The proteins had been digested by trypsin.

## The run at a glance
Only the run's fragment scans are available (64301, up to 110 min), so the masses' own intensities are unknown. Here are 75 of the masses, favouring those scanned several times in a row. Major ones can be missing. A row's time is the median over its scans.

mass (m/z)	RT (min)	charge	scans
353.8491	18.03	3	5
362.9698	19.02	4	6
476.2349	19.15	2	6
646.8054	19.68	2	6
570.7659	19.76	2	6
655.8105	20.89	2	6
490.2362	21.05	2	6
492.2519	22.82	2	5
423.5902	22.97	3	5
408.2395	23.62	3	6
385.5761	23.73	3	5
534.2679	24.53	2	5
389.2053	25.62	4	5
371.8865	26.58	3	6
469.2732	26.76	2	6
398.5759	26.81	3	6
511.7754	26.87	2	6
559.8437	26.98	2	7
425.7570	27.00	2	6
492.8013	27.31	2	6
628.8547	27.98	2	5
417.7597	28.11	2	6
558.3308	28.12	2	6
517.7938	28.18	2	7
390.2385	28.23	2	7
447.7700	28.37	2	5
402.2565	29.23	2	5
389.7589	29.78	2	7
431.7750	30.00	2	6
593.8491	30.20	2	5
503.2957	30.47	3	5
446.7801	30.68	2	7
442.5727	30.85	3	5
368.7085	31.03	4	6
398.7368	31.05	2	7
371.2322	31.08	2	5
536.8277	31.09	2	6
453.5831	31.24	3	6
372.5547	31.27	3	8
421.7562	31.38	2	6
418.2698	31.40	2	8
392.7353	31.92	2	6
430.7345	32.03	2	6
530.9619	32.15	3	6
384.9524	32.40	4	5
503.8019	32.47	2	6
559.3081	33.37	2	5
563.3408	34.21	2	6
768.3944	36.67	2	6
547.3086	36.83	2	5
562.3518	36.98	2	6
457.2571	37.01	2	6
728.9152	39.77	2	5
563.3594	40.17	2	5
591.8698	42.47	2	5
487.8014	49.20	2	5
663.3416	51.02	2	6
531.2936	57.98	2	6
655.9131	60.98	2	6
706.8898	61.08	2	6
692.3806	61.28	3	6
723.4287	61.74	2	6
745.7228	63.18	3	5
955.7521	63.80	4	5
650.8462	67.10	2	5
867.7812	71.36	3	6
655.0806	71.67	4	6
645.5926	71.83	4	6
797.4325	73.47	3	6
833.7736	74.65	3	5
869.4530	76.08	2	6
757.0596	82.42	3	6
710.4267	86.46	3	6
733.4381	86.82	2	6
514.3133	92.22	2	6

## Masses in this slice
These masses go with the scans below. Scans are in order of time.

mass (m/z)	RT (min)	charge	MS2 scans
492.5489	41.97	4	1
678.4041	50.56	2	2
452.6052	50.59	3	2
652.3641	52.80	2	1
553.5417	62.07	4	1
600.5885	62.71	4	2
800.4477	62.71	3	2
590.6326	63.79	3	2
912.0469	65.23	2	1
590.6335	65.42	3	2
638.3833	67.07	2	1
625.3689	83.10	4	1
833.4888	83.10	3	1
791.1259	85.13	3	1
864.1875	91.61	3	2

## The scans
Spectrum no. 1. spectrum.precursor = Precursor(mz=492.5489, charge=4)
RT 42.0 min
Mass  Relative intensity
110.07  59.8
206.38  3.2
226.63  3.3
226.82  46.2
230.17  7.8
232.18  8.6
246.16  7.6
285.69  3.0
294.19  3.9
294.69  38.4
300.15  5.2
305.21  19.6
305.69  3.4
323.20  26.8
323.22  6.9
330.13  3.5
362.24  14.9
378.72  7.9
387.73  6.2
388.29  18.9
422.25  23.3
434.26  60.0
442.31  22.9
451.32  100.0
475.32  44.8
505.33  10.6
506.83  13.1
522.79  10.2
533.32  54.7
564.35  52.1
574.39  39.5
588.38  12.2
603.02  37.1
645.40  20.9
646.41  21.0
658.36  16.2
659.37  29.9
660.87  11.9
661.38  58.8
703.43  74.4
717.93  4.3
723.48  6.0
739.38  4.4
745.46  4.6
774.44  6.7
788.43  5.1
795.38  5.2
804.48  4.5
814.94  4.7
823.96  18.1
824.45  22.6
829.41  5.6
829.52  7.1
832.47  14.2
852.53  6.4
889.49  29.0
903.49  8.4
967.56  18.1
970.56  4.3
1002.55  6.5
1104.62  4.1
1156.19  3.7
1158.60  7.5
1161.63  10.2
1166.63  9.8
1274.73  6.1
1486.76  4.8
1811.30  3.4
Match: (tmtpro)-EVIGHDEK(tmtpro)K(tmtpro) (99%)
Interpreted peaks: 110.07 (Imm-H) | 305.21 (whole tag) | 422.25 (y5+++) | 434.26 (b1) | 442.31 (y2++) | 451.32 (y1) | 505.33 (a2) | 506.83 (y3++) | 533.32 (b2) | 564.35 (y4++) | 646.41 (b3) | 661.38 (y6++) | 703.43 (b4) | 717.93 (y7++)
Likely interfering peptide: (tmtpro)-GIVEEGHK(tmtpro), charge 3, m/z 492.96; its peaks: 475.32 (b2) | 574.39 (b3) | 588.38 (y2) | 645.40 (y3) | 774.44 (y4) | 832.47 (b5) | 889.49 (b6) | 903.49 (y5) | 1002.55 (y6)

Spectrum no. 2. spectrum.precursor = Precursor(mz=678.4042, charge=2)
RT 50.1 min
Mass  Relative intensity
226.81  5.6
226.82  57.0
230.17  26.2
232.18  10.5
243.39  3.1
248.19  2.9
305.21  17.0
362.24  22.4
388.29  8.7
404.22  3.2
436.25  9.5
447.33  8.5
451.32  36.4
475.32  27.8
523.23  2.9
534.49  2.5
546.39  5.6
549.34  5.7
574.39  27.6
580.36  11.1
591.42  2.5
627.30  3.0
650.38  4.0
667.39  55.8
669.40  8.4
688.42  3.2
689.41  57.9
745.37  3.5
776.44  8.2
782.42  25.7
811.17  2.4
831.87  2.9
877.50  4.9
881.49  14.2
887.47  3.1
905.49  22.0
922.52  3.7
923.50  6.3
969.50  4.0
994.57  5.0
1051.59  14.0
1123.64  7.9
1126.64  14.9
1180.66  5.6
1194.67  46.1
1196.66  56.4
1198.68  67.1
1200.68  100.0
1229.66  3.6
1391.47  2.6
Match: (tmtpro)-GLVDSEK(tmtpro) (99%)
Interpreted peaks: 305.21 (whole tag) | 362.24 (b1) | 447.33 (a2) | 451.32 (y1) | 475.32 (b2) | 546.39 (a3) | 574.39 (b3) | 580.36 (y2) | 667.39 (y3) | 669.40 (parent-H2O++) | 689.41 (b4) | 776.44 (b5) | 782.42 (y4) | 877.50 (a6) | 881.49 (y5) | 887.47 (b6-H2O) | 905.49 (b6) | 994.57 (y6)

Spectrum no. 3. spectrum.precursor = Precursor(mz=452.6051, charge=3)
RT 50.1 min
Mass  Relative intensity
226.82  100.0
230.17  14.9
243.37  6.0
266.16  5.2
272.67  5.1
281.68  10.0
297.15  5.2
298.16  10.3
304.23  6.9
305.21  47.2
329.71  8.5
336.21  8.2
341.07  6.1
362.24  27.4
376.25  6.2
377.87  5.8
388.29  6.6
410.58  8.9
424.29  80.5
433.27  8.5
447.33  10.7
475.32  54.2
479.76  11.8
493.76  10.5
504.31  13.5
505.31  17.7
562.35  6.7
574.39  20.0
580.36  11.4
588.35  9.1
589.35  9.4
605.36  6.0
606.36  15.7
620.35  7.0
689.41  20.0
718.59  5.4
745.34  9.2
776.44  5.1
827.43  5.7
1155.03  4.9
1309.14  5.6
The same neutral mass as scan 2, at another charge and at about the same time. Recurring here: that scan's b1, b2, b3, b4, b5 and y2.
Match: (tmtpro)-GLVDSEK(tmtpro) (95%)
Interpreted peaks: 281.68 (y2-H2O++) | 305.21 (whole tag) | 362.24 (b1) | 447.33 (a2) | 475.32 (b2) | 562.35 (y2-H2O) | 574.39 (b3) | 580.36 (y2) | 689.41 (b4) | 776.44 (b5)

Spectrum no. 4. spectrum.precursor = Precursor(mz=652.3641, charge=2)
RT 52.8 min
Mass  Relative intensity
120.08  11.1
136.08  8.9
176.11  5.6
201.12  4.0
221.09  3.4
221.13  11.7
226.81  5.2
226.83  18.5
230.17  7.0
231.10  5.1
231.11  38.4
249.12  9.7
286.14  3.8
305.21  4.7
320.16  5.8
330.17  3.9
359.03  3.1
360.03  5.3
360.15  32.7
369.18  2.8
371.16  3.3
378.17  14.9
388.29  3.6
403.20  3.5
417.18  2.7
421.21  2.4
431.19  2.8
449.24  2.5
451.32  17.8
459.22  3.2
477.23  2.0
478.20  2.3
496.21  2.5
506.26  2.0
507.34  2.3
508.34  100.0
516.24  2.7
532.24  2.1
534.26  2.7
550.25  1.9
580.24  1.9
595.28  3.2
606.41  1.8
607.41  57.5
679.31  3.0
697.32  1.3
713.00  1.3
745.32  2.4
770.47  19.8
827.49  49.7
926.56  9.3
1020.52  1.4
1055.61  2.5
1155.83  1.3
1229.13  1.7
Match: FTEVGYVGK(tmtpro) (99%)
Interpreted peaks: 120.08 (Imm-F) | 136.08 (Imm-Y) | 221.09 (int GY) | 221.13 (a2) | 231.10 (int TE) | 231.11 (b2-H2O) | 249.12 (b2) | 286.14 (int EVG) | 305.21 (whole tag) | 320.16 (int VGY) | 330.17 (int TEV) | 360.15 (b3-H2O) | 378.17 (b3) | 449.24 (a4) | 451.32 (y1) | 459.22 (b4-H2O) | 477.23 (b4) | 506.26 (a5) | 508.34 (y2) | 516.24 (b5-H2O) | 534.26 (b5) | 607.41 (y3) | 679.31 (b6-H2O) | 697.32 (b6) | 770.47 (y4) | 827.49 (y5) | 926.56 (y6) | 1055.61 (y7)

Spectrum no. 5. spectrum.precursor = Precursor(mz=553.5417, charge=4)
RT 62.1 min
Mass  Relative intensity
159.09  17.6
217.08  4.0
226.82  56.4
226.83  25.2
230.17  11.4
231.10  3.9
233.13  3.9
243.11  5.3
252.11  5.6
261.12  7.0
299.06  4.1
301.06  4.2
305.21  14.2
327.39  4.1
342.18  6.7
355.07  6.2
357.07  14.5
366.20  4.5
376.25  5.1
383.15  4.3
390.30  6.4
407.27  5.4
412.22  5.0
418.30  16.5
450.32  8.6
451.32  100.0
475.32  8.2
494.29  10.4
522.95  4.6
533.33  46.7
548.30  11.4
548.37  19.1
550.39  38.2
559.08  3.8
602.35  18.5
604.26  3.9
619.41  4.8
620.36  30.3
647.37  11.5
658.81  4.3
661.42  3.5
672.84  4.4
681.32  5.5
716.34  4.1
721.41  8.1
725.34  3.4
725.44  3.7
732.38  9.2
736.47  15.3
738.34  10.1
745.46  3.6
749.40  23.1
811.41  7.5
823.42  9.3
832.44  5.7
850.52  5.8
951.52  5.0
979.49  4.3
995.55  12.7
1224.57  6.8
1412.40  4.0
Match: (tmtpro)-LDSETEMNHNWVK(tmtpro) (99%)
Interpreted peaks: 159.09 (Imm-W) | 217.08 (int SE) | 231.10 (int ET) | 252.11 (int NH) | 305.21 (whole tag) | 383.15 (int MNH) | 390.30 (a1) | 418.30 (b1) | 451.32 (y1) | 494.29 (y5++) | 533.33 (b2) | 550.39 (y2) | 602.35 (b3-H2O) | 620.36 (b3) | 672.84 (y8-NH3++) | 681.32 (b9++) | 721.41 (a4) | 736.47 (y3) | 738.34 (b10++) | 749.40 (b4) | 832.44 (b5-H2O) | 979.49 (b6) | 1224.57 (b8)

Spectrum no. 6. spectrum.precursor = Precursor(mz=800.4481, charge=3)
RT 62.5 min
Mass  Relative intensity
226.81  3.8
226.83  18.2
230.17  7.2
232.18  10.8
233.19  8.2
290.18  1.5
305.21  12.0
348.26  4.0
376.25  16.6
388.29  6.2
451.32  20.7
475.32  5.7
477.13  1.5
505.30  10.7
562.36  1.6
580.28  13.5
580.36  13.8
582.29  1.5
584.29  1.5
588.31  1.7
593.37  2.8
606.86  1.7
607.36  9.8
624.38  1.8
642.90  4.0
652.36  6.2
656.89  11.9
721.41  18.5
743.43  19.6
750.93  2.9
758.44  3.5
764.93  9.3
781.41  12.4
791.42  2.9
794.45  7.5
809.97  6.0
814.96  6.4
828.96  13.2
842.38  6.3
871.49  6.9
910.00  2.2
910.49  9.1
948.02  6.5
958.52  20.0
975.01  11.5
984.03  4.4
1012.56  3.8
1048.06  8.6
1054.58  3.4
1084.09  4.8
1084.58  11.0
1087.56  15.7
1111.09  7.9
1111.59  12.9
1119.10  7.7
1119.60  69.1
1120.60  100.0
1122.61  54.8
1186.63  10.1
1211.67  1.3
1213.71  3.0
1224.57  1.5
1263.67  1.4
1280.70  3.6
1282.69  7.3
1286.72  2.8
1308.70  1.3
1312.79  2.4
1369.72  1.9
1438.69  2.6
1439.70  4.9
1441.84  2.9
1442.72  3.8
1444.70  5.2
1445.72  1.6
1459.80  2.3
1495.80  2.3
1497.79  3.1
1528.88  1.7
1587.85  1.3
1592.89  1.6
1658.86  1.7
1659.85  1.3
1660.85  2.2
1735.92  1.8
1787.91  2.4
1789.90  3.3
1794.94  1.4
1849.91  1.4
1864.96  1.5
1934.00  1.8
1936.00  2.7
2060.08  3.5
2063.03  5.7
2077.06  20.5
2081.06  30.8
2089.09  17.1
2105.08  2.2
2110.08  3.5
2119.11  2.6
Match: (tmtpro)-AEFEK(tmtpro)VESQYEK(tmtpro) (99%)
Interpreted peaks: 305.21 (whole tag) | 348.26 (a1) | 376.25 (b1) | 451.32 (y1) | 505.30 (b2) | 562.36 (y2-H2O) | 580.36 (y2) | 607.36 (b5++) | 652.36 (b3) | 656.89 (b6++) | 721.41 (b7++) | 743.43 (y3) | 764.93 (b8++) | 781.41 (b4) | 794.45 (parent-H2O+++) | 809.97 (y8++) | 828.96 (b9++) | 871.49 (y4) | 910.49 (b10++) | 948.02 (y10++) | 958.52 (y5) | 975.01 (b11++) | 1087.56 (y6) | 1186.63 (y7) | 1213.71 (b5) | 1312.79 (b6)

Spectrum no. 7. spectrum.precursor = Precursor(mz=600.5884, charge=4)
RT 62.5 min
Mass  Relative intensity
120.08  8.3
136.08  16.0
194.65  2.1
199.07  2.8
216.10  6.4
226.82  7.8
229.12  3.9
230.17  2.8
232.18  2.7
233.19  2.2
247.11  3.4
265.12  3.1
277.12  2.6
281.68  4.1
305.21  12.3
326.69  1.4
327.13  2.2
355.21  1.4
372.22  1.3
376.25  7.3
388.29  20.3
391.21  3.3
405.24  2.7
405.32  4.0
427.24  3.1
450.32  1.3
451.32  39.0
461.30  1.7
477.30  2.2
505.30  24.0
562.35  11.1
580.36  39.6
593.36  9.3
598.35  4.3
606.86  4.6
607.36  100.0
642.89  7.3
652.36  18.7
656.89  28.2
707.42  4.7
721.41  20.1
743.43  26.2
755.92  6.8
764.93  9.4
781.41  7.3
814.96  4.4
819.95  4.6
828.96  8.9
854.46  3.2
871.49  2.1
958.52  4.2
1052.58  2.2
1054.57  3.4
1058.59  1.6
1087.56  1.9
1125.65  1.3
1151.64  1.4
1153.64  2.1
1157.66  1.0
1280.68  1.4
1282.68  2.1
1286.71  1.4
The same neutral mass as scan 6, in a different charge state and at about the same time. The peaks in common include scan 6's b8++, b9++, y1, y2, y3, y4, y5 and y6.
Match: (tmtpro)-AEFEK(tmtpro)VESQYEK(tmtpro) (99%)
Interpreted peaks: 120.08 (Imm-F) | 136.08 (Imm-Y) | 216.10 (int SQ) | 229.12 (int VE) | 277.12 (int EF) | 281.68 (y2-H2O++) | 305.21 (whole tag) | 372.22 (y3++) | 376.25 (b1) | 427.24 (y4-H2O++) | 451.32 (y1) | 477.30 (a2) | 505.30 (b2) | 562.35 (y2-H2O) | 580.36 (y2) | 598.35 (b5-H2O++) | 607.36 (b5++) | 652.36 (b3) | 656.89 (b6++) | 721.41 (b7++) | 743.43 (y3) | 755.92 (b8-H2O++) | 764.93 (b8++) | 781.41 (b4) | 819.95 (b9-H2O++) | 828.96 (b9++) | 854.46 (y4-NH3) | 871.49 (y4) | 958.52 (y5) | 1087.56 (y6)

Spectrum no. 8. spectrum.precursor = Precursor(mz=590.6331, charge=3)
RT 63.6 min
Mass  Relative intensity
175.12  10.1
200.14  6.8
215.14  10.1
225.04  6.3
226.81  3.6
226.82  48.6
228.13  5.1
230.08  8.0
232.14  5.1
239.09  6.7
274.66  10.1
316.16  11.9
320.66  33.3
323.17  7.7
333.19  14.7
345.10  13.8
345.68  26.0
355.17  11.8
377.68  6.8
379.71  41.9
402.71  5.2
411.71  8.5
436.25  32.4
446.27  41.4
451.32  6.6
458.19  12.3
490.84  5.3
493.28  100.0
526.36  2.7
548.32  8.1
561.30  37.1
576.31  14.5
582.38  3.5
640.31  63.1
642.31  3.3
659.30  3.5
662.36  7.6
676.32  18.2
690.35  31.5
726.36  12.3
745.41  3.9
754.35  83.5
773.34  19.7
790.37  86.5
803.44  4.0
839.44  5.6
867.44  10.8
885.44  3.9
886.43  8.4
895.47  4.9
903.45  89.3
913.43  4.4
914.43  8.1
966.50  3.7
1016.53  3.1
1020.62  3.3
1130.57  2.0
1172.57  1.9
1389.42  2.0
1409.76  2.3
Match: (tmtpro)-MGM(ox)NIINDDITGR (99%)
Interpreted peaks: 175.12 (y1) | 200.14 (int NI-CO) | 215.14 (int IT) | 228.13 (int NI) | 230.08 (int ND) | 232.14 (y2) | 316.16 (y3-NH3) | 333.19 (y3) | 345.10 (int NDD) | 436.25 (b1) | 446.27 (y4) | 458.19 (int INDD) | 493.28 (b2) | 561.30 (y5) | 576.31 (b3-CH4SO) | 640.31 (b3) | 659.30 (y6-NH3) | 676.32 (y6) | 690.35 (b4-CH4SO) | 726.36 (a4) | 754.35 (b4) | 773.34 (y7-NH3) | 790.37 (y7) | 803.44 (b5-CH4SO) | 839.44 (a5) | 867.44 (b5) | 885.44 (y8-H2O) | 886.43 (y8-NH3) | 903.45 (y8) | 1016.53 (y9)

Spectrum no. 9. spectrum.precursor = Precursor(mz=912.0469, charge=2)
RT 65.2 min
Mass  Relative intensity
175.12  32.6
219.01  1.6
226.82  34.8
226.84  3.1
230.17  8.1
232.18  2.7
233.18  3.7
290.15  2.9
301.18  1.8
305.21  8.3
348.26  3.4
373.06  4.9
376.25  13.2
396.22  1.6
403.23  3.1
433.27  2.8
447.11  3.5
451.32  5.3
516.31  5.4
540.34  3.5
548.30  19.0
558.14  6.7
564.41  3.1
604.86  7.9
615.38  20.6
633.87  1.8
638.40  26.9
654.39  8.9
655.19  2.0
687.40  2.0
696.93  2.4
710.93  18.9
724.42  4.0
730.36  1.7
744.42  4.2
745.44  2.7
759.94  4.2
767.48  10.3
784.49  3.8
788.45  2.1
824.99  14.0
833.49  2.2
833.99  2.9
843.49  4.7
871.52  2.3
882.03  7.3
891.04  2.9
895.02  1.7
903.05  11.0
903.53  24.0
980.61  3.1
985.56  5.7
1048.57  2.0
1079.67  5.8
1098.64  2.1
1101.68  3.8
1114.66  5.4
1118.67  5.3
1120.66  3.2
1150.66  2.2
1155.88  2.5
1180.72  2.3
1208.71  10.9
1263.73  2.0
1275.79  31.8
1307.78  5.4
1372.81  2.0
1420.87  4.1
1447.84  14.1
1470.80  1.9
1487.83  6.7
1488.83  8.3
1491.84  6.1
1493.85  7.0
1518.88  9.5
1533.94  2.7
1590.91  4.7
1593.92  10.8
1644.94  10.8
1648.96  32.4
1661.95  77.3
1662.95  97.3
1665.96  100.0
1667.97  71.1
Match: (tmtpro)-AGDK(tmtpro)VEVLIDR (99%)
Interpreted peaks: 175.12 (y1) | 290.15 (y2) | 305.21 (whole tag) | 348.26 (a1) | 376.25 (b1) | 403.23 (y3) | 433.27 (b2) | 516.31 (y4) | 540.34 (b5++) | 548.30 (b3) | 604.86 (b6++) | 615.38 (y5) | 638.40 (y8++) | 654.39 (b7++) | 687.40 (y9-NH3++) | 710.93 (b8++) | 724.42 (y10++) | 744.42 (y6) | 767.48 (b9++) | 824.99 (b10++) | 843.49 (y7) | 903.05 (parent-H2O++) | 903.53 (parent-NH3++) | 1079.67 (b5) | 1180.72 (a6) | 1208.71 (b6) | 1275.79 (y8) | 1307.78 (b7) | 1372.81 (y9-H2O) | 1420.87 (b8) | 1447.84 (y10) | 1533.94 (b9) | 1648.96 (b10)

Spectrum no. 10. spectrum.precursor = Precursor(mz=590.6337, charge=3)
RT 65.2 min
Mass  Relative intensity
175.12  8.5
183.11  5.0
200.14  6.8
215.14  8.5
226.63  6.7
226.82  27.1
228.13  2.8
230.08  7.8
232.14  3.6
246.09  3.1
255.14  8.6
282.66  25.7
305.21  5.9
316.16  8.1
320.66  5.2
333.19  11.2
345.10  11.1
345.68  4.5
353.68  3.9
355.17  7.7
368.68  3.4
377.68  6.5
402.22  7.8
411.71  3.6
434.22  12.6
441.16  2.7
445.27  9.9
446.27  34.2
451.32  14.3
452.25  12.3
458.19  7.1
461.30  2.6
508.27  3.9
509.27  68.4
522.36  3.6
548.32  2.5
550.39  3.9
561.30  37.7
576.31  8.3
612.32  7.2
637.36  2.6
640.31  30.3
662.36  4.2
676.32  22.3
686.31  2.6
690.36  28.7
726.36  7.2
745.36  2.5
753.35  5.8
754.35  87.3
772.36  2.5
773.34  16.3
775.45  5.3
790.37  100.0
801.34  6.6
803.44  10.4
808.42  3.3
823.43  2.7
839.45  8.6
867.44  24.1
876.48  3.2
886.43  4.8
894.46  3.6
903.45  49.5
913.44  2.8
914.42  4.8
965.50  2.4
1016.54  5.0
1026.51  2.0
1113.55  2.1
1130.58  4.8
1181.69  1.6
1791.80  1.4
The same precursor as scan 8, but 2 min later. A modification may sit on another residue here, which would move the fragments between the two sites. Recurring here: that scan's y2, y3, y4, y5, y6, y7, y8 and y9.
Match: (tmtpro)-M(ox)GMNIINDDITGR (99%)
Interpreted peaks: 175.12 (y1) | 200.14 (int NI-CO) | 215.14 (int IT) | 228.13 (int NI) | 230.08 (int ND) | 232.14 (y2) | 246.09 (int MN) | 305.21 (whole tag) | 316.16 (y3-NH3) | 333.19 (y3) | 345.10 (int NDD) | 445.27 (b2-CH4SO) | 446.27 (y4) | 452.25 (b1) | 458.19 (int INDD) | 509.27 (b2) | 561.30 (y5) | 576.31 (b3-CH4SO) | 612.32 (a3) | 640.31 (b3) | 676.32 (y6) | 690.36 (b4-CH4SO) | 726.36 (a4) | 754.35 (b4) | 772.36 (y7-H2O) | 773.34 (y7-NH3) | 790.37 (y7) | 803.44 (b5-CH4SO) | 839.45 (a5) | 867.44 (b5) | 886.43 (y8-NH3) | 903.45 (y8) | 1016.54 (y9) | 1113.55 (y10-NH3) | 1130.58 (y10)

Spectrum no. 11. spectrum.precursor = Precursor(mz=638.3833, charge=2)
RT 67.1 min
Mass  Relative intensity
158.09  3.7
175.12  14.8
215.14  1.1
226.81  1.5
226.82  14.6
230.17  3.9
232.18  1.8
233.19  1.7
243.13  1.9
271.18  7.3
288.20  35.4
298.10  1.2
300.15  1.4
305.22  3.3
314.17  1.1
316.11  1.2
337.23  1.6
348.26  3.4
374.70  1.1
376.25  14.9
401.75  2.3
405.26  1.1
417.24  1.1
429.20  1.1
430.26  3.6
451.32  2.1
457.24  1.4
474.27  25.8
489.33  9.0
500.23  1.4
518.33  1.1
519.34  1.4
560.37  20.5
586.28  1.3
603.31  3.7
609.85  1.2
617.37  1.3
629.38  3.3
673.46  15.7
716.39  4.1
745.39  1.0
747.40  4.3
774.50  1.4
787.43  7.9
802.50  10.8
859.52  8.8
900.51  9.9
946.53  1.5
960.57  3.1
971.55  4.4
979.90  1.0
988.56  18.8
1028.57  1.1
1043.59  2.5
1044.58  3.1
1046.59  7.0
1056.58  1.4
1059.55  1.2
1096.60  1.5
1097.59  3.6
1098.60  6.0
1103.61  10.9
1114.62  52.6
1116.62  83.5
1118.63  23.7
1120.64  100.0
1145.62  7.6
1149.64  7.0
Match: (tmtpro)-ALALEGELR (99%)
Interpreted peaks: 158.09 (y1-NH3) | 175.12 (y1) | 271.18 (y2-NH3) | 288.20 (y2) | 298.10 (int EGE-H2O) | 300.15 (int LEG) | 305.22 (whole tag) | 314.17 (int ALE) | 316.11 (int EGE) | 348.26 (a1) | 376.25 (b1) | 417.24 (y3) | 429.20 (int LEGE) | 457.24 (y4-NH3) | 474.27 (y4) | 489.33 (b2) | 560.37 (b3) | 586.28 (y5-NH3) | 603.31 (y5) | 629.38 (parent-H2O++) | 673.46 (b4) | 716.39 (y6) | 774.50 (a5) | 787.43 (y7) | 802.50 (b5) | 859.52 (b6) | 900.51 (y8) | 960.57 (a7) | 988.56 (b7)

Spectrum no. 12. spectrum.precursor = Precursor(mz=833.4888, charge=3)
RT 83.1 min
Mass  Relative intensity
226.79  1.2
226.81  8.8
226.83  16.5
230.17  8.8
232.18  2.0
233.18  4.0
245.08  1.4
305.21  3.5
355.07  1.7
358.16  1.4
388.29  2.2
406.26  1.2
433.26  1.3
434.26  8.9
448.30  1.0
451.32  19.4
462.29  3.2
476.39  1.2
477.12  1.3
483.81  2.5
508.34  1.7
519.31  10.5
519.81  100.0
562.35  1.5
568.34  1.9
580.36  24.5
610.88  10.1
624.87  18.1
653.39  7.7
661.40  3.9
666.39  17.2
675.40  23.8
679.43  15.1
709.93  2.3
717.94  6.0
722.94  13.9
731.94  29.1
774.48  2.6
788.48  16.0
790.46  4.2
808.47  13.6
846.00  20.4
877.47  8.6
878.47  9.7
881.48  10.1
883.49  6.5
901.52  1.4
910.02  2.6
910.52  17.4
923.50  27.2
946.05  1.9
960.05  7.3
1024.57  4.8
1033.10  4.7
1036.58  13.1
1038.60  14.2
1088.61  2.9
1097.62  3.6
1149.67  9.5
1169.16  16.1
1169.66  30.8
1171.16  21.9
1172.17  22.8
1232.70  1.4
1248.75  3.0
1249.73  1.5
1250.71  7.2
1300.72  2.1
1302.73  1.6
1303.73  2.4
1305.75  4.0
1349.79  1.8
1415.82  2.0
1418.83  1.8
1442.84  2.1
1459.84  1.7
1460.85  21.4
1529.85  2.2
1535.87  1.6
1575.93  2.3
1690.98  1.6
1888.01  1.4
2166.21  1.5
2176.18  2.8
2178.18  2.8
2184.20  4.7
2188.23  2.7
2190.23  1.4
Match: (tmtpro)-EGK(tmtpro)DPLTLIDEVEK(tmtpro) (99%)
Interpreted peaks: 245.08 (int DE) | 305.21 (whole tag) | 358.16 (int IDE) | 406.26 (a1) | 434.26 (b1) | 451.32 (y1) | 462.29 (b3++) | 519.81 (b4++) | 562.35 (y2-H2O) | 568.34 (b5++) | 580.36 (y2) | 624.87 (b6++) | 653.39 (int PLTLID) | 666.39 (b7-H2O++) | 675.40 (b7++) | 679.43 (y3) | 722.94 (b8-H2O++) | 731.94 (b8++) | 788.48 (b9++) | 790.46 (y4-H2O) | 808.47 (y4) | 846.00 (b10++) | 901.52 (b11-H2O++) | 910.52 (b11++) | 923.50 (y5) | 960.05 (b12++) | 1024.57 (b13++) | 1033.10 (y13++) | 1036.58 (y6) | 1038.60 (b4) | 1149.67 (y7) | 1232.70 (y8-H2O) | 1248.75 (b6) | 1249.73 (parent++) | 1250.71 (y8) | 1349.79 (b7) | 1442.84 (y10-H2O) | 1460.85 (y10) | 1690.98 (b10)

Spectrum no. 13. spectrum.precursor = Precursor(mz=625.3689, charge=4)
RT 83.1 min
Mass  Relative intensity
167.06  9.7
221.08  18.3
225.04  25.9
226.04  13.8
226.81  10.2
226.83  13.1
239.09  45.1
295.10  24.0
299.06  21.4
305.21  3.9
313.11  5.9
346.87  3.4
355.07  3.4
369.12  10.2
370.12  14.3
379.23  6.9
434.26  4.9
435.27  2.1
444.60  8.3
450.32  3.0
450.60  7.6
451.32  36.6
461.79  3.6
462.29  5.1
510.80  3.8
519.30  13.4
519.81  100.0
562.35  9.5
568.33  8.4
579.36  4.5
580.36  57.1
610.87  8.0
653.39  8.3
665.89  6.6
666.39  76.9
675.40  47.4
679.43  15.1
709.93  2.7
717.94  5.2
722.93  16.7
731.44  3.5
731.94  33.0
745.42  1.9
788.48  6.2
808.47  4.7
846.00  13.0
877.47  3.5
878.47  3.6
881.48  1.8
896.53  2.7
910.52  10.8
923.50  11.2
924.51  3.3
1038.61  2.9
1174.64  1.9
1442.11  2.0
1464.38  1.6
Same neutral mass as scan 12, at another charge and at about the same time. Shared peaks include scan 12's b9++, b10++, b11++, y1, y2, y3, y4 and y5.
Match: (tmtpro)-EGK(tmtpro)DPLTLIDEVEK(tmtpro) (99%)
Interpreted peaks: 305.21 (whole tag) | 434.26 (b1) | 451.32 (y1) | 462.29 (b3++) | 510.80 (b4-H2O++) | 519.81 (b4++) | 562.35 (y2-H2O) | 568.33 (b5++) | 580.36 (y2) | 653.39 (int PLTLID) | 666.39 (b7-H2O++) | 675.40 (b7++) | 679.43 (y3) | 722.93 (b8-H2O++) | 731.94 (b8++) | 788.48 (b9++) | 808.47 (y4) | 846.00 (b10++) | 910.52 (b11++) | 923.50 (y5) | 1038.61 (b4)

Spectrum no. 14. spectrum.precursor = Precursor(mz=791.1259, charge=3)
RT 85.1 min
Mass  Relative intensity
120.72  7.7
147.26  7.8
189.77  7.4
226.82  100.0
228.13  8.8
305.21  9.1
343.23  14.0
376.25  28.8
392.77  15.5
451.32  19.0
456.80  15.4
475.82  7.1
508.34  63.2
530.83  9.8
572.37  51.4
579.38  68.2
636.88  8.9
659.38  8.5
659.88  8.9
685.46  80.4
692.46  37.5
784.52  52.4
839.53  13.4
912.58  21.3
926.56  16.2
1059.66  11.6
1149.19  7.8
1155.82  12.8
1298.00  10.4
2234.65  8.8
Match: (tmtpro)-APVIVQFSNGGASFIAGK(tmtpro) (99%)
Interpreted peaks: 228.13 (int VQ) | 305.21 (whole tag) | 376.25 (b1) | 451.32 (y1) | 508.34 (y2) | 572.37 (b3) | 579.38 (y3) | 685.46 (b4) | 692.46 (y4) | 784.52 (b5) | 839.53 (y5) | 912.58 (b6) | 926.56 (y6) | 1059.66 (b7)

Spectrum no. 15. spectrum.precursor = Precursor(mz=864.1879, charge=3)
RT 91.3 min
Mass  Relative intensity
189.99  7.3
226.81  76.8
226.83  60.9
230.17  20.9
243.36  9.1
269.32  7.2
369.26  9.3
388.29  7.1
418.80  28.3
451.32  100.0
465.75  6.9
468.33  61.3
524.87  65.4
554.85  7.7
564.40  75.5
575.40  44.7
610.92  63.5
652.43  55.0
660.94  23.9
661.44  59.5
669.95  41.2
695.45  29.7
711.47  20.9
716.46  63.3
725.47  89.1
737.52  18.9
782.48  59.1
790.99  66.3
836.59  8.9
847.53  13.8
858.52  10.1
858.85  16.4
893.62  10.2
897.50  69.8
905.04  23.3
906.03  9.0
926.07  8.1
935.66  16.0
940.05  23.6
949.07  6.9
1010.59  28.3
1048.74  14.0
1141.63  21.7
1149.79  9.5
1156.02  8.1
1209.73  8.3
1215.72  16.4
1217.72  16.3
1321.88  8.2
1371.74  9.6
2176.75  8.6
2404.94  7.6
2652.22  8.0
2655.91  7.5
Match: (tmtpro)-K(tmtpro)VVITATQMLDSMIK(tmtpro) (99%)
Interpreted peaks: 369.26 (b1++) | 418.80 (b2++) | 451.32 (y1) | 468.33 (b3++) | 524.87 (b4++) | 564.40 (y2) | 575.40 (b5++) | 610.92 (b6++) | 652.43 (b7-H2O++) | 661.44 (b7++) | 695.45 (y3) | 716.46 (b8-H2O++) | 725.47 (b8++) | 737.52 (b1) | 782.48 (y4) | 790.99 (b9++) | 836.59 (b2) | 847.53 (b10++) | 897.50 (y5) | 905.04 (b11++) | 935.66 (b3) | 940.05 (b12-NH3++) | 1010.59 (y6) | 1048.74 (b4) | 1141.63 (y7) | 1149.79 (b5) | 1321.88 (b7)

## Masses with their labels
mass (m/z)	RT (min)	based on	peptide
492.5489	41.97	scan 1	(tmtpro)-EVIGHDEK(tmtpro)K(tmtpro)
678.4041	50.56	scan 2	(tmtpro)-GLVDSEK(tmtpro)
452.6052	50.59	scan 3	(tmtpro)-GLVDSEK(tmtpro)
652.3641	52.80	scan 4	FTEVGYVGK(tmtpro)
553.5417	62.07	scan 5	(tmtpro)-LDSETEMNHNWVK(tmtpro)
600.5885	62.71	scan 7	(tmtpro)-AEFEK(tmtpro)VESQYEK(tmtpro)
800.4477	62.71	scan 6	(tmtpro)-AEFEK(tmtpro)VESQYEK(tmtpro)
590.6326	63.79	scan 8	(tmtpro)-MGM(ox)NIINDDITGR
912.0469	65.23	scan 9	(tmtpro)-AGDK(tmtpro)VEVLIDR
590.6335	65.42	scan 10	(tmtpro)-M(ox)GMNIINDDITGR
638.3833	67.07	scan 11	(tmtpro)-ALALEGELR
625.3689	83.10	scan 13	(tmtpro)-EGK(tmtpro)DPLTLIDEVEK(tmtpro)
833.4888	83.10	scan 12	(tmtpro)-EGK(tmtpro)DPLTLIDEVEK(tmtpro)
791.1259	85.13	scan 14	(tmtpro)-APVIVQFSNGGASFIAGK(tmtpro)
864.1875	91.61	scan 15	(tmtpro)-K(tmtpro)VVITATQMLDSMIK(tmtpro)